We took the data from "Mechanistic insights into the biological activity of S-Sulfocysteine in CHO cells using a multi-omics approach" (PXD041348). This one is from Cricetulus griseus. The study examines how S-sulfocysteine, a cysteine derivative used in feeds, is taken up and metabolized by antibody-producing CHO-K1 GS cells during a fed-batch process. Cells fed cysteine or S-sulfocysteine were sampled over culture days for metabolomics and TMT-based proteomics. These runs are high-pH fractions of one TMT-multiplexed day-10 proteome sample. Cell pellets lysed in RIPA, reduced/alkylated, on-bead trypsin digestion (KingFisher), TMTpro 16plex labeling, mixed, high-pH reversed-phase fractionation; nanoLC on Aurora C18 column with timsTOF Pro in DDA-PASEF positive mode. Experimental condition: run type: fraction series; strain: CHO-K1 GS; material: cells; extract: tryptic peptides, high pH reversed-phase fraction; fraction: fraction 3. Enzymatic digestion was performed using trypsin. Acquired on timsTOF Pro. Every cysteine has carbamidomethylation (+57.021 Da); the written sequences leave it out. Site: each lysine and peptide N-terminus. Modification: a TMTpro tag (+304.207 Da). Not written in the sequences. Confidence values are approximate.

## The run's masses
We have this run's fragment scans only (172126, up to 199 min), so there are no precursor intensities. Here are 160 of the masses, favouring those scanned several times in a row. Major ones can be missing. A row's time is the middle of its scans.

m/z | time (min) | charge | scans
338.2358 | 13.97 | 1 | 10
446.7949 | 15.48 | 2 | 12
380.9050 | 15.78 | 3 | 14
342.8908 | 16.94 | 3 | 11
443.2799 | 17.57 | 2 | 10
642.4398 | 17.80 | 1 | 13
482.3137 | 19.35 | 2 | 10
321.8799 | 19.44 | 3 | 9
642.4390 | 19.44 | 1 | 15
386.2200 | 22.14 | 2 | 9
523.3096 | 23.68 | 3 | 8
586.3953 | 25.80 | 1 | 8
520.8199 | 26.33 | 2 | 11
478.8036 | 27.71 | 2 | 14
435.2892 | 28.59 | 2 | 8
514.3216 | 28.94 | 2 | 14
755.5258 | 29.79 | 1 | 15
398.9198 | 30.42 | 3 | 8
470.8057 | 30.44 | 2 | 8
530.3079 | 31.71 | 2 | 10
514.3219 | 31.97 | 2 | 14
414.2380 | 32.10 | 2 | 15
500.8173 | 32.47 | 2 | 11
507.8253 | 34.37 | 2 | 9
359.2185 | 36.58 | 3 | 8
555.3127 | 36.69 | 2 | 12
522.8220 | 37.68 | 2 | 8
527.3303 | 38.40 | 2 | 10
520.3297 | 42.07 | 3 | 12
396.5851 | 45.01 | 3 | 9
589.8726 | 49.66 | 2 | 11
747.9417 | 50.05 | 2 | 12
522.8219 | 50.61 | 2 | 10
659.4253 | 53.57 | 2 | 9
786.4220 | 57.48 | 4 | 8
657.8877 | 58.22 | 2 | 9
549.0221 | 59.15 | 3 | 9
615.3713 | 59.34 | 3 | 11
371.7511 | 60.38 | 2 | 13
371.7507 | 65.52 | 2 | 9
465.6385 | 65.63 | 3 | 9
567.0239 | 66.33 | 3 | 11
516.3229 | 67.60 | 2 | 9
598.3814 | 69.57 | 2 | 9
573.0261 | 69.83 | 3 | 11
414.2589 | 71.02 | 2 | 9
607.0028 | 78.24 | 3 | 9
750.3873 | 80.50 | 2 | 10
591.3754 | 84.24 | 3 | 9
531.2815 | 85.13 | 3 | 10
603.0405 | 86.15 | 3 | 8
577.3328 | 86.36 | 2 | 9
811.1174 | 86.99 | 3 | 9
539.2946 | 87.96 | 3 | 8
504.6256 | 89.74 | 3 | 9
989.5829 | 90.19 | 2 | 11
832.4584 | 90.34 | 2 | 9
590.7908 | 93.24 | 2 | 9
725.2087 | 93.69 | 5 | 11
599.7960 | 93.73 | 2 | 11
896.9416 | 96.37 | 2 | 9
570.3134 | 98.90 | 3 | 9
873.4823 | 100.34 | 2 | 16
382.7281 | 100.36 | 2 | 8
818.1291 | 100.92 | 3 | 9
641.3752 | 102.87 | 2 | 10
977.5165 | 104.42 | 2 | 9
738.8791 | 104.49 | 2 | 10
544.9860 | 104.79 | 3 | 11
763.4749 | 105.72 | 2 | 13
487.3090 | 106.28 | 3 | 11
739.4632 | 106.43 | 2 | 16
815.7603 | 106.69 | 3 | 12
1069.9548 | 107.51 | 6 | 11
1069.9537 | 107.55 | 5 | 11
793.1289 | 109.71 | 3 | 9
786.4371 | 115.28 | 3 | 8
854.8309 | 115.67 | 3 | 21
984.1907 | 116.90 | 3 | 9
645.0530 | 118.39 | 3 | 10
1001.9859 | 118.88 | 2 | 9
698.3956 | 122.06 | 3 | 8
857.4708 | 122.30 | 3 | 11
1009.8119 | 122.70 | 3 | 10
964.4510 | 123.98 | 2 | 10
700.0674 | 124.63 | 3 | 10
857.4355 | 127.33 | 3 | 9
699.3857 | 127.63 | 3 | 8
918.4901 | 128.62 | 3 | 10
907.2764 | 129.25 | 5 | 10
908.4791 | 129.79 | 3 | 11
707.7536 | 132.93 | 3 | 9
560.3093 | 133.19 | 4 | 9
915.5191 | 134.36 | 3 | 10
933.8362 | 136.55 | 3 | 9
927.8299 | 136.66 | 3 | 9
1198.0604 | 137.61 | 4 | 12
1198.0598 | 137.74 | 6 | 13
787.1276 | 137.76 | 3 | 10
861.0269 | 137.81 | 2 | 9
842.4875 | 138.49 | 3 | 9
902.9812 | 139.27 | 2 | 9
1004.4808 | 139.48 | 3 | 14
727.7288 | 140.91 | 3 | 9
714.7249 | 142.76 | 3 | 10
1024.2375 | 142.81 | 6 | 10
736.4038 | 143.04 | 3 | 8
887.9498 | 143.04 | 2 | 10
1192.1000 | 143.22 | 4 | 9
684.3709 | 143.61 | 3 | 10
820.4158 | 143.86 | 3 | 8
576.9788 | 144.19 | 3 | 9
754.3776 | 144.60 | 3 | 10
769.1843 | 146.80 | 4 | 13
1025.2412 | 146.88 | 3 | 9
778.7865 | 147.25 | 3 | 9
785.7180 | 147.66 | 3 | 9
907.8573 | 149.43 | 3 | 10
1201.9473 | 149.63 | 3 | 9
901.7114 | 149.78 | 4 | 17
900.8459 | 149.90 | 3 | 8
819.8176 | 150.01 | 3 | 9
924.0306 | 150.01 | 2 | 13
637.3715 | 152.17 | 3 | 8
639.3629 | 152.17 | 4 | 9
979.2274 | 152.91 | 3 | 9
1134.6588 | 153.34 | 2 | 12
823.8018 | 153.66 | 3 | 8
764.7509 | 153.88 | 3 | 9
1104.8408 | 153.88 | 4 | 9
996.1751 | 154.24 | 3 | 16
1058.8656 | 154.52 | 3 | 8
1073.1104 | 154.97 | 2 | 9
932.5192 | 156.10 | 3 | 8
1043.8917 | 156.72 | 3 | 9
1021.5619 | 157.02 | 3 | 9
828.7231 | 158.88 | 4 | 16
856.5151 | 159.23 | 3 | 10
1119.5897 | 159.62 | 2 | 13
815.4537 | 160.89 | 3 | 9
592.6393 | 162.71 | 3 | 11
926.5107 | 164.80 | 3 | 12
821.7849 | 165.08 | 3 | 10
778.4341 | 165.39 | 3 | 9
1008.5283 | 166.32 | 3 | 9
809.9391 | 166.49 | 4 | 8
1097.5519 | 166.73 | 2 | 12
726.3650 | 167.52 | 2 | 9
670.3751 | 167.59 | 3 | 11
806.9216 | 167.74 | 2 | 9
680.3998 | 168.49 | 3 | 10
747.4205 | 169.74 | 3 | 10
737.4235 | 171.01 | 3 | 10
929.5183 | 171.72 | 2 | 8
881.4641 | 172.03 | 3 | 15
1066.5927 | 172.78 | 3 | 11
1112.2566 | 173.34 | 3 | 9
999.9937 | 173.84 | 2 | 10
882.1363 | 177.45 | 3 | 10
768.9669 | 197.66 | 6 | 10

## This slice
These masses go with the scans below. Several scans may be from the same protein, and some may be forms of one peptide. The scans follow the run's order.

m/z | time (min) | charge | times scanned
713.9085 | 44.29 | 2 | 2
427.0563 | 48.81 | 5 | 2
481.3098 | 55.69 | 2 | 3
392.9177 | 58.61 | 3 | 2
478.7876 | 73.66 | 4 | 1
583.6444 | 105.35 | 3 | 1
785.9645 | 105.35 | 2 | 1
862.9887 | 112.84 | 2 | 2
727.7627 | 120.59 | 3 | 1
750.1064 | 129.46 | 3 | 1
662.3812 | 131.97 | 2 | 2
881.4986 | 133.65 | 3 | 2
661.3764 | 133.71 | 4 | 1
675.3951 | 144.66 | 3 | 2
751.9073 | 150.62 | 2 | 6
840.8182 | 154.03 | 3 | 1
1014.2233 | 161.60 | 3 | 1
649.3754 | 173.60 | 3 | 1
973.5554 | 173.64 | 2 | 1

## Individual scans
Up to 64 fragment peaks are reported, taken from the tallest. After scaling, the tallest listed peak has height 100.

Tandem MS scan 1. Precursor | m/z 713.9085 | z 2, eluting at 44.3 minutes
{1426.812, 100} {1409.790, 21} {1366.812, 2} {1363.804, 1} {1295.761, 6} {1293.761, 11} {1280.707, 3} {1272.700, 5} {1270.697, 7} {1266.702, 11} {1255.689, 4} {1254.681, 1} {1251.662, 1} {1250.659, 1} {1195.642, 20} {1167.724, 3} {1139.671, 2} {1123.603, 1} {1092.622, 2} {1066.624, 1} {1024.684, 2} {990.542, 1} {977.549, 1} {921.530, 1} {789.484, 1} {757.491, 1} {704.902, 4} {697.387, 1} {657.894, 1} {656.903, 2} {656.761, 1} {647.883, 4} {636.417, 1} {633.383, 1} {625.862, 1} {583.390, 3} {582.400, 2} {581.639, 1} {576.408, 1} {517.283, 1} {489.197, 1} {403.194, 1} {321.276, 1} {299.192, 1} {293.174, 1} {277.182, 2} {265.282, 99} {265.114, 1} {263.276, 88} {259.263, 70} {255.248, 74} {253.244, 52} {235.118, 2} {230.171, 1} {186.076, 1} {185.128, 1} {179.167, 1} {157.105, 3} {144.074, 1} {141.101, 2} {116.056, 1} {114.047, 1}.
Interpreted peaks: nothing assigned
Possible sequences: unassigned

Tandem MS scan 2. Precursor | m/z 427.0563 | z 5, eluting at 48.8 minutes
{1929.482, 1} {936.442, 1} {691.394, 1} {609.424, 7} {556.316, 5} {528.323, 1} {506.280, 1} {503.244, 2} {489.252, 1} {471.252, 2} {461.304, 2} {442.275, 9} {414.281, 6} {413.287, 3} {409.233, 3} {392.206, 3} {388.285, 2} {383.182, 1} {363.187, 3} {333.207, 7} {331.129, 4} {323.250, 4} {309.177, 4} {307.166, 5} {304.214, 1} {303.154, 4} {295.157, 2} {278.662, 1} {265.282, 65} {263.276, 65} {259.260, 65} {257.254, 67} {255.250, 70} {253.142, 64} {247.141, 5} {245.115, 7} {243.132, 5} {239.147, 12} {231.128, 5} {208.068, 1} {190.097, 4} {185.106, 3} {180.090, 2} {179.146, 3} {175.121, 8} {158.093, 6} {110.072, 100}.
Interpreted peaks: 175.12 (y(1) +R), 409.23 (y(3) +PH), 506.28 (y(4) +P), 442.28 (b(1) +H), 556.32 (b(2) +N), 278.66 (b(2)^2+), 158.09 (y(1)-17), 295.16 (y(2)-17), 392.21 (y(3)-17), 489.25 (y(4)-17), 414.28 (a(1)), 528.32 (a(2)), 110.07 (immonium H)
Possible sequences:
* HNVIKPVDNPPHR [90%]

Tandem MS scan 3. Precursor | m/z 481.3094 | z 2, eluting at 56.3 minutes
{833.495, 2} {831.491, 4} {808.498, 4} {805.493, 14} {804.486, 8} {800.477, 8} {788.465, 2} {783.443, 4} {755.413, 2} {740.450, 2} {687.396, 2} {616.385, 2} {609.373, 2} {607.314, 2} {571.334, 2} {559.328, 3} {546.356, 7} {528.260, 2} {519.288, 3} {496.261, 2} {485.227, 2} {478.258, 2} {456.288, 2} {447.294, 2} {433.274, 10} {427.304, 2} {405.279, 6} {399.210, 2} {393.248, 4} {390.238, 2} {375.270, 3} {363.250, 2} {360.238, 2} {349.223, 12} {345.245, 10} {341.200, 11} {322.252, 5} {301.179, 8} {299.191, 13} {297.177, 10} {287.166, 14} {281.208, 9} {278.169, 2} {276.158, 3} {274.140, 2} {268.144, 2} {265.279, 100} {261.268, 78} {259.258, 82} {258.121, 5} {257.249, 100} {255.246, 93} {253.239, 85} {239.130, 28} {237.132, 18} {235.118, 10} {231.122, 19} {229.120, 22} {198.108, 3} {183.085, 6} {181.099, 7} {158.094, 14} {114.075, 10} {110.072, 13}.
Interpreted peaks: nothing assigned
Possible sequences: unidentified

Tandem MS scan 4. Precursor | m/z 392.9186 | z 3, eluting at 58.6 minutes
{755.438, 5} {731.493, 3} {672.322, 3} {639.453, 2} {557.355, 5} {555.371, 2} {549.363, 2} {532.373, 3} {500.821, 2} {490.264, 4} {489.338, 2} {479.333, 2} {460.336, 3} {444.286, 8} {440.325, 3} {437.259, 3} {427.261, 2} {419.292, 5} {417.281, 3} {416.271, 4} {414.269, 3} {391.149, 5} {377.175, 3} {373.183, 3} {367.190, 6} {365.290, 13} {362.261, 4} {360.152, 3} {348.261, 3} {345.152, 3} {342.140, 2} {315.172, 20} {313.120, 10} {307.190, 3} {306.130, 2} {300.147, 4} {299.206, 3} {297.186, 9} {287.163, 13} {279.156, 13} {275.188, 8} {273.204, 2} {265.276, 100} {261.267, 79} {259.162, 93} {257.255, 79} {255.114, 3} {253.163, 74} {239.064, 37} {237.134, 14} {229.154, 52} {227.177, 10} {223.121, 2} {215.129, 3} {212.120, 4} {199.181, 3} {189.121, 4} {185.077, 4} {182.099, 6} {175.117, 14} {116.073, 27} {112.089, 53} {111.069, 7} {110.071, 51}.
Interpreted peaks: nothing assigned
Possible sequences: none found

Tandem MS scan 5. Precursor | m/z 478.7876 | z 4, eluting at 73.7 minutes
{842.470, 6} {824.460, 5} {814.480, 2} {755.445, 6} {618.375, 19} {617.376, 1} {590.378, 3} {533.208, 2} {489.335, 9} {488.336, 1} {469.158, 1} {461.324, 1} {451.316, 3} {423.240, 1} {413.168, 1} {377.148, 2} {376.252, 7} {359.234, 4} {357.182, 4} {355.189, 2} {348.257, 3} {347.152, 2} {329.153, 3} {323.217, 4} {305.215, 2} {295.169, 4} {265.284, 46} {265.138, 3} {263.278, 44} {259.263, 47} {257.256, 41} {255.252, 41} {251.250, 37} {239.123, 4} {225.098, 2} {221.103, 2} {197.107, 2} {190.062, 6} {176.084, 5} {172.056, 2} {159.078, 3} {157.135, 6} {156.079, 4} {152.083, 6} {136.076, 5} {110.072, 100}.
Interpreted peaks: 451.32 (y(1) +K), 376.25 (b(1) +A), 489.34 (b(2) +L), 618.38 (b(3) +E), 755.45 (b(4) +H), 842.47 (b(5) +S), 824.46 (b(5)-18), 348.26 (a(1)), 590.38 (a(3)), 814.48 (a(5)), 110.07 (immonium H), 305.22 (tag ion)
Possible sequences:
* ALEHSALAINHK [55%]
* something unlisted [45%]

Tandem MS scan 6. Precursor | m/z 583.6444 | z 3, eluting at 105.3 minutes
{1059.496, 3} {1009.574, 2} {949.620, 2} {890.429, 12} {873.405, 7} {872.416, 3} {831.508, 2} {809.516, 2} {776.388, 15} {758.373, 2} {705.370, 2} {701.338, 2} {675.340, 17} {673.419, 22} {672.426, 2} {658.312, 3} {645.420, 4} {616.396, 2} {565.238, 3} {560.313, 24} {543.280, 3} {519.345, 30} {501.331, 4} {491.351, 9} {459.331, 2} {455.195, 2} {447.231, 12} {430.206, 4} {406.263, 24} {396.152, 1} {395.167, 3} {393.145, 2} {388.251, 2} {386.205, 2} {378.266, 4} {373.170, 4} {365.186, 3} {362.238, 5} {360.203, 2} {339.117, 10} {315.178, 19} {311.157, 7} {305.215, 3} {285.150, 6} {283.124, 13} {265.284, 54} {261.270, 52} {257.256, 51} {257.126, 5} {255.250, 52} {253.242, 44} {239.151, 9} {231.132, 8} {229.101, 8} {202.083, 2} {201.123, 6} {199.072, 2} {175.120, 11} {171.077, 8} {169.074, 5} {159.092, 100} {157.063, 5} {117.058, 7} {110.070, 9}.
Interpreted peaks: 175.12 (y(1) +R), 360.20 (y(3) +NA), 447.23 (y(4) +S), 560.31 (y(5) +I), 675.34 (y(6) +D), 776.39 (y(7) +T), 890.43 (y(8) +N), 406.26 (b(1) +T), 519.35 (b(2) +L), 616.40 (b(3) +P), 673.42 (b(4) +G), 430.21 (y(4)-17), 543.28 (y(5)-17), 658.31 (y(6)-17), 758.37 (y(7)-18), 872.42 (y(8)-18), 873.41 (y(8)-17), 1059.50 (y(9)-17), 501.33 (b(2)-18), 378.27 (a(1)), 491.35 (a(2)), 645.42 (a(4)), 201.12 (IS internal), 202.08 (SN internal), 386.21 (ISNA internal), 159.09 (immonium W), 305.22 (tag ion)
Possible sequences:
* TLPGWNTDISNAR [99%]

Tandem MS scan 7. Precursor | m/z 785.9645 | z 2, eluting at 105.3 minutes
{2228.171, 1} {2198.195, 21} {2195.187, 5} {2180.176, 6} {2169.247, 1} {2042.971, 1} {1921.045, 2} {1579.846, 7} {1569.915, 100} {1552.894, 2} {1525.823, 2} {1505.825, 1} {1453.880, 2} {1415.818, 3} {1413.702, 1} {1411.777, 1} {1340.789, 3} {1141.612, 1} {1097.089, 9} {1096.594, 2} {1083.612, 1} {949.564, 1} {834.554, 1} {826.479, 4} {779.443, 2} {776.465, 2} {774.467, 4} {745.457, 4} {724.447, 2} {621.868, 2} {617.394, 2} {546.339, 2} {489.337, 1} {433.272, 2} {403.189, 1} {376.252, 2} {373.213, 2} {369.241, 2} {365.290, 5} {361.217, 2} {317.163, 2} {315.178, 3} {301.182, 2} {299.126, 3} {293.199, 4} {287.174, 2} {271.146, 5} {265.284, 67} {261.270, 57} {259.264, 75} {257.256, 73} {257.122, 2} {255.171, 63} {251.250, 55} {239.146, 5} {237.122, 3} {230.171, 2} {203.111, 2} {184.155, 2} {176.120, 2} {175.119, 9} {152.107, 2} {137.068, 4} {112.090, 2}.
Interpreted peaks: 175.12 (y(1) +R), 826.48 (y(7)), 376.25 (b(1) +A), 489.34 (b(2) +L), 617.39 (b(3) +Q), 745.46 (b(4) +Q), 176.12 (y(1) M+1)
Possible sequences:
* ALQQPLEQLAR [35%]
* something unlisted [65%]

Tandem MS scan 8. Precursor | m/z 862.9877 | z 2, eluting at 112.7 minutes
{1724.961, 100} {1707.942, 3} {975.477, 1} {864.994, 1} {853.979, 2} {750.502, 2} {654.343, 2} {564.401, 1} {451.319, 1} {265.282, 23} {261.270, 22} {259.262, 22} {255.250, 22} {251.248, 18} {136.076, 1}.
Interpreted peaks: 451.32 (y(1) +K), 564.40 (y(2) +I), 750.50 (y(4) +SV), 654.34 (b(3) +FSD), 975.48 (b(6) +SYA), 853.98 (precursor-18^2+), 1724.96 (precursor), 136.08 (immonium Y)
Possible sequences:
* FSDSYASVIK [90%]

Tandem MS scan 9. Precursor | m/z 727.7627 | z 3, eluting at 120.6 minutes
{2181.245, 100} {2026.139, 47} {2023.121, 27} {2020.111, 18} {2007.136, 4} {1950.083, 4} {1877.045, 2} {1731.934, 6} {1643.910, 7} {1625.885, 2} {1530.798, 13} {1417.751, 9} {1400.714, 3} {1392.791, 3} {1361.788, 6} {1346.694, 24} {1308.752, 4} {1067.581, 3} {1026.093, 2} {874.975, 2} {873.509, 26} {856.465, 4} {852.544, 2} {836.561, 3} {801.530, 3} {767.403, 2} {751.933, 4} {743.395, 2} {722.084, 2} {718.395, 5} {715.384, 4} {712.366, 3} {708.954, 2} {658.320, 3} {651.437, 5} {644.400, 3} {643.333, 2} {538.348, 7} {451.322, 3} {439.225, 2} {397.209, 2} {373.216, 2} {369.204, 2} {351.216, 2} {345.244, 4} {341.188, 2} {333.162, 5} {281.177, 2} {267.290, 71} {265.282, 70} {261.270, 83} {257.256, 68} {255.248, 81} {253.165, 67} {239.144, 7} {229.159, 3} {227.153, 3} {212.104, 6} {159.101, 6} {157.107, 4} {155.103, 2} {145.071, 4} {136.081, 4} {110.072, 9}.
Interpreted peaks: 451.32 (y(1) +K), 538.35 (y(2) +S), 651.44 (y(3) +I), 1308.75 (y(9)), 873.51 (b(5)), 1346.69 (b(9)), 1417.75 (b(10) +A), 1530.80 (b(11) +L), 1643.91 (b(12) +I), 644.40 (b(3)-17), 1067.58 (b(7)-17), 1400.71 (b(10)-17), 1625.89 (b(12)-18), 722.08 (precursor-17^3+), 2181.25 (precursor)
Possible sequences:
* SLRPDPNFDALISK [90%]

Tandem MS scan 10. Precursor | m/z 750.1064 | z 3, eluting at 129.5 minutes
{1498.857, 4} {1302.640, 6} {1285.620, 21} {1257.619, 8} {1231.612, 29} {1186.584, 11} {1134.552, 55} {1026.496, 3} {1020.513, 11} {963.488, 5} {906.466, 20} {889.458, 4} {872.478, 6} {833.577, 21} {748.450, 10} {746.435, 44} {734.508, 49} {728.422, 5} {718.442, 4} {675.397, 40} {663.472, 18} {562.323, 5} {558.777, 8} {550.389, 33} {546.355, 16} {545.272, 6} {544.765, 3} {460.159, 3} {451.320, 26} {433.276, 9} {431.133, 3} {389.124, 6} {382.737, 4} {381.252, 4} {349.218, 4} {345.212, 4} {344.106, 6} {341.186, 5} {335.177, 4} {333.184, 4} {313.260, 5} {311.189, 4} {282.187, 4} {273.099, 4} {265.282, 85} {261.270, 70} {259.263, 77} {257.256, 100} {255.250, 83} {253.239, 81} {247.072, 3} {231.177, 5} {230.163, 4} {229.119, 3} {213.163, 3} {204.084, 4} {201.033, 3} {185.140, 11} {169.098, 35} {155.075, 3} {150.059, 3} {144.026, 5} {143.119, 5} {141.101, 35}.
Interpreted peaks: 451.32 (y(1) +K), 550.39 (y(2) +V), 663.47 (y(3) +L), 734.51 (y(4) +A), 833.58 (y(5) +V), 433.28 (b(1) +Q), 546.36 (b(2) +I), 675.40 (b(3) +E), 746.44 (b(4) +A), 906.47 (b(5) +C), 963.49 (b(6) +G), 1020.51 (b(7) +G), 1134.55 (b(8) +N), 1231.61 (b(9) +P), 1302.64 (b(10) +A), 728.42 (b(4)-18), 1285.62 (b(10)-17), 718.44 (a(4)), 381.25 (PALV internal), 389.12 (CGGN internal)
Possible sequences:
* QIEACGGNPALVALVK [99%]

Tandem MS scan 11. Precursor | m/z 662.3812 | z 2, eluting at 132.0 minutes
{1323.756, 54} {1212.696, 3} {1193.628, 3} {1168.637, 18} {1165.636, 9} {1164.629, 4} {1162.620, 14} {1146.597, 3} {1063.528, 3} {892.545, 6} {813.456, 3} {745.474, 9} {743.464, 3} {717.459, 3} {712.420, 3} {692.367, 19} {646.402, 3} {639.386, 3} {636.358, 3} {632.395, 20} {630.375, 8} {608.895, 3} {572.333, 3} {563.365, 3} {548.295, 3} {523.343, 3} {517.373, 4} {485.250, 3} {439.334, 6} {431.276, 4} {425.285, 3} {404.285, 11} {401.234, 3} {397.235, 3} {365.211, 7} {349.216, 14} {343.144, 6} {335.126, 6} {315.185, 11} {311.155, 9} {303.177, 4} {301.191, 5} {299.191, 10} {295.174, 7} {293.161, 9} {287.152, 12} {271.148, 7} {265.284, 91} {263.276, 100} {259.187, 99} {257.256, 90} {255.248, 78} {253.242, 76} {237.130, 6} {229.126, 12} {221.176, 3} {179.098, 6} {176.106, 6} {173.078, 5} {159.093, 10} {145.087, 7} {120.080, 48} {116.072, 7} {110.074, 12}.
Interpreted peaks: 303.18 (y(2) +QR), 692.37 (y(5) +IFE), 404.29 (b(1) +V), 517.37 (b(2) +L), 632.40 (b(3) +D), 745.47 (b(4) +I), 892.55 (b(5) +F), 1323.76 (precursor), 120.08 (immonium F)
Possible sequences:
* VLDIFEQR [90%]

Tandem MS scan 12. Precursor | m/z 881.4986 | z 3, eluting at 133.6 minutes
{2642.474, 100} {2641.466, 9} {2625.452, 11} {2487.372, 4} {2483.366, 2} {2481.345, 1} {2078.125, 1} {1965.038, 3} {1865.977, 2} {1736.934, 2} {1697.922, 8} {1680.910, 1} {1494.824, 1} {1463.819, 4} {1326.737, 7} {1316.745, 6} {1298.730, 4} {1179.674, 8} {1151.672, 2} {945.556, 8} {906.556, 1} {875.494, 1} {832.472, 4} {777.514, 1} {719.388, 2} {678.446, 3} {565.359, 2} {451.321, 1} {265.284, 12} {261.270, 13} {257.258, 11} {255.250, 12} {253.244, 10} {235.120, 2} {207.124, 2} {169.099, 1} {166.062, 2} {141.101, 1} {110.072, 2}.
Interpreted peaks: 451.32 (y(1) +K), 565.36 (y(2) +N), 678.45 (y(3) +L), 777.51 (y(4) +V), 906.56 (y(5) +E), 1316.75 (y(9)), 1463.82 (y(10) +F), 1697.92 (y(12) +PH), 719.39 (b(4)), 832.47 (b(5) +I), 945.56 (b(6) +I), 1179.67 (b(8) +PH), 1326.74 (b(9) +F), 1494.82 (b(11) +PA), 1736.93 (b(13) +NQ), 1865.98 (b(14) +E), 1965.04 (b(15) +V), 2078.13 (b(16) +L), 1298.73 (y(9)-18), 1680.91 (y(12)-17), 1151.67 (a(8)), 875.49 (precursor-18^3+), 2642.47 (precursor), 110.07 (immonium H)
Possible sequences:
* LDGEIIPHFPANQEVLNK [99%]

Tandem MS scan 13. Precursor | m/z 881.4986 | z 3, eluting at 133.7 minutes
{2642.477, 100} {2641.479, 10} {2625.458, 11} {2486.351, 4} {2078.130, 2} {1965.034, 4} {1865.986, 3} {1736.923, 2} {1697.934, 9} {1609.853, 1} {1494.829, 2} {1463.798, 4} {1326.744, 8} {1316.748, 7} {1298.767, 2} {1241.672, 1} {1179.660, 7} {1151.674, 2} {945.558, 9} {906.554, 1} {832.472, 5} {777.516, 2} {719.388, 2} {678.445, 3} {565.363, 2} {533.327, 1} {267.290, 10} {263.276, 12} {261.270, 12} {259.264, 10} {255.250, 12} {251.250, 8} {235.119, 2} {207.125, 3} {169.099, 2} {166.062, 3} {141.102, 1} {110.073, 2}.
Same precursor as scan 12 and at about the same time. The peaks in common include scan 12's b(16), y(2), y(3), y(4), y(5), y(9), y(10) and y(12).
Interpreted peaks: 565.36 (y(2) +NK), 678.45 (y(3) +L), 777.52 (y(4) +V), 906.55 (y(5) +E), 1316.75 (y(9)), 1463.80 (y(10) +F), 1697.93 (y(12) +PH), 533.33 (b(2) +LD), 719.39 (b(4) +GE), 832.47 (b(5) +I), 945.56 (b(6) +I), 1179.66 (b(8) +PH), 1326.74 (b(9) +F), 1494.83 (b(11) +PA), 1736.92 (b(13) +NQ), 1865.99 (b(14) +E), 1965.03 (b(15) +V), 2078.13 (b(16) +L), 1151.67 (a(8)), 2642.48 (precursor), 110.07 (immonium H)
Possible sequences:
* LDGEIIPHFPANQEVLNK [99%]

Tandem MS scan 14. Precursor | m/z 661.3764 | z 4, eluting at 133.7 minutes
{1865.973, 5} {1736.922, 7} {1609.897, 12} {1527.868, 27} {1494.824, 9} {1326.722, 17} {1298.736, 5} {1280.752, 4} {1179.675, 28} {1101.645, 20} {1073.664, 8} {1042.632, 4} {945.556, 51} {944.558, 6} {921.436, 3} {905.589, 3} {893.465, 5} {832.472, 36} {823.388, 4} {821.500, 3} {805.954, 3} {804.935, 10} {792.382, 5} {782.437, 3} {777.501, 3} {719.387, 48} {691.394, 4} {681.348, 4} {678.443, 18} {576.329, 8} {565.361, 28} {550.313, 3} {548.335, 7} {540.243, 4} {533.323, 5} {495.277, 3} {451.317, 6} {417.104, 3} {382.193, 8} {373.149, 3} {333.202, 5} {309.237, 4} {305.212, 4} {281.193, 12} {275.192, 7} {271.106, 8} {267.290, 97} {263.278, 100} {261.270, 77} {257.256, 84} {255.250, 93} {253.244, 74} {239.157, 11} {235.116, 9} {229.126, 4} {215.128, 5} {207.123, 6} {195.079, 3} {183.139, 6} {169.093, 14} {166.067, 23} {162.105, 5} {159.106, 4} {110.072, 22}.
Same neutral mass as scan 12, at another charge and at about the same time. The peaks in common include scan 12's b(8), b(9), b(11), b(13), b(14), y(1), y(2) and y(3).
Interpreted peaks: 451.32 (y(1) +K), 565.36 (y(2) +N), 678.44 (y(3) +L), 533.32 (b(2) +LD), 719.39 (b(4) +GE), 832.47 (b(5) +I), 945.56 (b(6) +I), 1179.68 (b(8) +PH), 1326.72 (b(9) +F), 1494.82 (b(11) +PA), 804.94 (b(12)^2+ +N), 1736.92 (b(13) +Q), 1865.97 (b(14) +E), 548.34 (y(2)-17), 1298.74 (y(9)-18), 691.39 (a(4)), 540.24 (PANQE internal), 110.07 (immonium H), 305.21 (tag ion)
Possible sequences:
* LDGEIIPHFPANQEVLNK [99%]

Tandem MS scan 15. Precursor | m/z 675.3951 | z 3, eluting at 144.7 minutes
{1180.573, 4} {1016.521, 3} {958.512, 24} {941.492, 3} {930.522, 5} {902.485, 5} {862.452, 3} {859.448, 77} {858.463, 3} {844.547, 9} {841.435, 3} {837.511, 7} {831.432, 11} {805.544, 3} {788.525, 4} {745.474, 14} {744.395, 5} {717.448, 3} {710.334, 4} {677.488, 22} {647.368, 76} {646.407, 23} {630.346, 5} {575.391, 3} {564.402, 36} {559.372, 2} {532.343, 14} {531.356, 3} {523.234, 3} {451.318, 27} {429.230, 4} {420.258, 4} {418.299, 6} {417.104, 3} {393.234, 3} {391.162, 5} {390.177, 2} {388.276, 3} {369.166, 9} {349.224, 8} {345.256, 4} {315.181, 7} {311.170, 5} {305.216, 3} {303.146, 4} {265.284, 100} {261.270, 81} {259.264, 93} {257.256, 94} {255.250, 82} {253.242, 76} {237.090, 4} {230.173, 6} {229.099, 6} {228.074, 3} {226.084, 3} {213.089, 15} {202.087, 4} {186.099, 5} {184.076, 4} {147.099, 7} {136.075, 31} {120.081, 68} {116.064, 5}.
Interpreted peaks: 451.32 (y(1) +K), 564.40 (y(2) +I), 677.49 (y(3) +I), 805.54 (y(4) +Q), 532.34 (b(2) +NL), 647.37 (b(3) +D), 859.45 (b(5) +PD), 958.51 (b(6) +V), 788.53 (y(4)-17), 630.35 (b(3)-17), 841.44 (b(5)-18), 941.49 (b(6)-17), 930.52 (a(6)), 390.18 (FNQ internal), 120.08 (immonium F), 305.22 (tag ion)
Possible sequences:
* NLDPDVFNQIIK [99%]

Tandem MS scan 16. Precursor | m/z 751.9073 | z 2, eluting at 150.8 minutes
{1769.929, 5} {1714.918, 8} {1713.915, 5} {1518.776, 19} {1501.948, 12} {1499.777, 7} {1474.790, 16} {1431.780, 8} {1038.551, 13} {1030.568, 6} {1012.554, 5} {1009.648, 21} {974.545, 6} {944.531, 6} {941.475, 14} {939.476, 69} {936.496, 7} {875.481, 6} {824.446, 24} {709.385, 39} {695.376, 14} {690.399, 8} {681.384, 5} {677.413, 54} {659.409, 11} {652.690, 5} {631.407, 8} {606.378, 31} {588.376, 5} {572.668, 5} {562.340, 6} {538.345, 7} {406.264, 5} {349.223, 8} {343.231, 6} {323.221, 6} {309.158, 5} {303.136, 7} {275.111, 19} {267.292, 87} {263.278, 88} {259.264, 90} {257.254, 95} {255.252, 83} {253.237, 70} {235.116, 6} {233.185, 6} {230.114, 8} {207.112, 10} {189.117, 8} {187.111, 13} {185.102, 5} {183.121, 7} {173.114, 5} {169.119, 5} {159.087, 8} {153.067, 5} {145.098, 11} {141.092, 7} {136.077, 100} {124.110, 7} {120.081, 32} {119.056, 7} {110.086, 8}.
Interpreted peaks: nothing assigned
Possible sequences: no confident match

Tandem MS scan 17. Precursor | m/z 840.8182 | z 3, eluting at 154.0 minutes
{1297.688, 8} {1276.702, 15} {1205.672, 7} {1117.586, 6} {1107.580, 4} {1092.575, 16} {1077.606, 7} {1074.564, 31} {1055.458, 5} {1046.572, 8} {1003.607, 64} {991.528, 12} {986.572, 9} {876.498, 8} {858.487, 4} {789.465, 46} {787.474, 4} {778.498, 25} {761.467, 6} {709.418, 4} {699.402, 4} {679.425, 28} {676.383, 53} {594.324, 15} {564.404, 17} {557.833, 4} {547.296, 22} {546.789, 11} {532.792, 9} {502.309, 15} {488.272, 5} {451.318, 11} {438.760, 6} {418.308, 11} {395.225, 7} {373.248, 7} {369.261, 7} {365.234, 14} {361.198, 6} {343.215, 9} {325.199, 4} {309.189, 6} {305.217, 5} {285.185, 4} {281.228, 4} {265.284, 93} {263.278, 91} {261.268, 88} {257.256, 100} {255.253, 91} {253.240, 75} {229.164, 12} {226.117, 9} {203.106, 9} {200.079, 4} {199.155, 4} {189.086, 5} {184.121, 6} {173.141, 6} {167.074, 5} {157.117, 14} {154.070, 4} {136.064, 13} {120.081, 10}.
Interpreted peaks: 451.32 (y(1) +K), 564.40 (y(2) +L), 679.43 (y(3) +D), 778.50 (y(4) +V), 1003.61 (y(6) +PQ), 502.31 (y(6)^2+), 676.38 (b(3) +IEE), 789.47 (b(4) +I), 876.50 (b(5) +S), 991.53 (b(6) +D), 1092.58 (b(7) +T), 1205.67 (b(8) +L), 1276.70 (b(9) +A), 761.47 (y(4)-17), 986.57 (y(6)-17), 557.83 (y(7)-17^2+), 858.49 (b(5)-18), 1074.56 (b(7)-18)
Possible sequences:
* IEEISDTLALQPQVDLK [99%]

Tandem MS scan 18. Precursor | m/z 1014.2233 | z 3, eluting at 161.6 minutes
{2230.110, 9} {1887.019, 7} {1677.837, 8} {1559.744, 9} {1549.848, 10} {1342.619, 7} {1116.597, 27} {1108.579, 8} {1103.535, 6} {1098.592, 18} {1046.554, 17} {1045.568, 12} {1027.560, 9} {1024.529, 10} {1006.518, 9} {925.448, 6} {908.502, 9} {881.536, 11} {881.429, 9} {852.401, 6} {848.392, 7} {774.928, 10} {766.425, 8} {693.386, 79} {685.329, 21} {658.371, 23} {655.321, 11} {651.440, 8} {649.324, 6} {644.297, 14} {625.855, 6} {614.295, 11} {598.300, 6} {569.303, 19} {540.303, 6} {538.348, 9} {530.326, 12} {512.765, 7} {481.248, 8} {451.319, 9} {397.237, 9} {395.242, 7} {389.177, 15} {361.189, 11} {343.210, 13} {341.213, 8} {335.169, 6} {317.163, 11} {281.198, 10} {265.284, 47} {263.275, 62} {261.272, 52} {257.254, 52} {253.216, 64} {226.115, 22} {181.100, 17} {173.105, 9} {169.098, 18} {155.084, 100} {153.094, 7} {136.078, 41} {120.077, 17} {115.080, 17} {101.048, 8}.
Interpreted peaks: 451.32 (y(1) +K), 538.35 (y(2) +S), 651.44 (y(3) +L), 881.54 (y(5) +TE), 774.93 (y(12)^2+), 925.45 (b(5)), 1024.53 (b(6) +V), 766.43 (y(12)-17^2+), 1887.02 (y(15)-17), 1006.52 (b(6)-18)
Possible sequences:
* QDFETVLLLEPGNTQAVTELSK [90%]

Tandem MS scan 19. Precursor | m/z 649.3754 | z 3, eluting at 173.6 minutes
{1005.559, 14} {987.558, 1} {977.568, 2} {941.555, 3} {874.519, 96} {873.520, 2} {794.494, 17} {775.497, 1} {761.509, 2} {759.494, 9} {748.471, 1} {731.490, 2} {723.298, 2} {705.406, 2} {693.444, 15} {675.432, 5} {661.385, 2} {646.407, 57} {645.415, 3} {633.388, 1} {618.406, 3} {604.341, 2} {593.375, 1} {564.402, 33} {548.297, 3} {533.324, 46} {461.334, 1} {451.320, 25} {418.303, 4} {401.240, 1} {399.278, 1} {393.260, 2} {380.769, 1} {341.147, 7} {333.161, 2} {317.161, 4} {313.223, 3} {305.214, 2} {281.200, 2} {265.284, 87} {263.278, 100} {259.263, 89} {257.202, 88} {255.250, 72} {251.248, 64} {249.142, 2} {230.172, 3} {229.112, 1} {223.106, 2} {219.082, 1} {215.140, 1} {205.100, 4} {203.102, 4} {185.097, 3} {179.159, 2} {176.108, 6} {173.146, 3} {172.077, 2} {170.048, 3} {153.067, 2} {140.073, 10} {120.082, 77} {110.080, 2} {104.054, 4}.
Interpreted peaks: 451.32 (y(1) +K), 564.40 (y(2) +I), 693.44 (y(3) +E), 794.49 (y(4) +T), 941.56 (y(5) +F), 418.30 (b(1) +L), 533.32 (b(2) +D), 646.41 (b(3) +I), 759.49 (b(4) +L), 874.52 (b(5) +D), 1005.56 (b(6) +M), 675.43 (y(3)-18), 987.56 (b(6)-18), 618.41 (a(3)), 977.57 (a(6)), 104.05 (immonium M), 120.08 (immonium F), 305.21 (tag ion)
Possible sequences:
* LDILDMFTEIK [99%]

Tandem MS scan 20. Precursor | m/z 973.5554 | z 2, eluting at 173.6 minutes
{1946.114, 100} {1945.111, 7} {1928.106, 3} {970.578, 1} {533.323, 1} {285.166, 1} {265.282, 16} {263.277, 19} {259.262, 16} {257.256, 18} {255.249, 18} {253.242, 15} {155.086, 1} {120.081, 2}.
Interpreted peaks: 533.32 (b(2) +LD), 1946.11 (precursor), 120.08 (immonium F)
Possible sequences:
* LDILDMFTEIK [60%]
* something unlisted [40%]

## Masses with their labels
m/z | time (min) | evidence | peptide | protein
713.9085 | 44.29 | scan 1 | unassigned | -
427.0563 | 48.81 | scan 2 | HNVIKPVDNPPHR | Rpap3
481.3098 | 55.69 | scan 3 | unassigned | -
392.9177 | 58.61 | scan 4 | unassigned | -
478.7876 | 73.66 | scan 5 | ALEHSALAINHK (uncertain) | CTPS1, if the peptide is right
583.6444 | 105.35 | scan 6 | TLPGWNTDISNAR | ADSS
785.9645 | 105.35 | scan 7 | ALQQPLEQLAR (only a guess) | Rho guanine nucleotide exchange factor 40 (A0A061IP88), if the peptide is right
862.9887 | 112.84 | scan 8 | FSDSYASVIK | a variant or close relative of CTPS1
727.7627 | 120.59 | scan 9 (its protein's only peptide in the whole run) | SLRPDPNFDALISK | Ring1 (rests on one peptide)
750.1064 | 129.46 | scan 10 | QIEACGGNPALVALVK | Ggps1
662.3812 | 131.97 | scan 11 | VLDIFEQR | Rho guanine nucleotide exchange factor 40 (A0A061IP88)
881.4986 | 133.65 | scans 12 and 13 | LDGEIIPHFPANQEVLNK | ADSS
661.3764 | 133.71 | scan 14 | LDGEIIPHFPANQEVLNK | ADSS
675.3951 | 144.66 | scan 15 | NLDPDVFNQIIK | Rpap3
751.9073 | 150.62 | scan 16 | unassigned | -
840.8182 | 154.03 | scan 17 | IEEISDTLALQPQVDLK | Rpap3
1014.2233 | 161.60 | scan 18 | QDFETVLLLEPGNTQAVTELSK | Rpap3
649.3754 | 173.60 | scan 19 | LDILDMFTEIK | ADSS
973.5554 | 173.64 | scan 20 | LDILDMFTEIK (uncertain) | ADSS, if the peptide is right

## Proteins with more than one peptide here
- Scans 2, 15, 17 and 18: 4 peptides of RNA polymerase II-associated protein 3 (Rpap3, A0A061IKA8). These scans cover residues 371-392, 414-426, 495-511 and 581-592 of its 661 residues.
- Scans 6, 12, 13, 14 and 19: 3 peptides of Adenylosuccinate synthetase isozyme 2 (ADSS, V5QSN9). These scans cover residues 363-373, 380-397 and 404-416 of its 456 residues. Scan 20 may belong here too.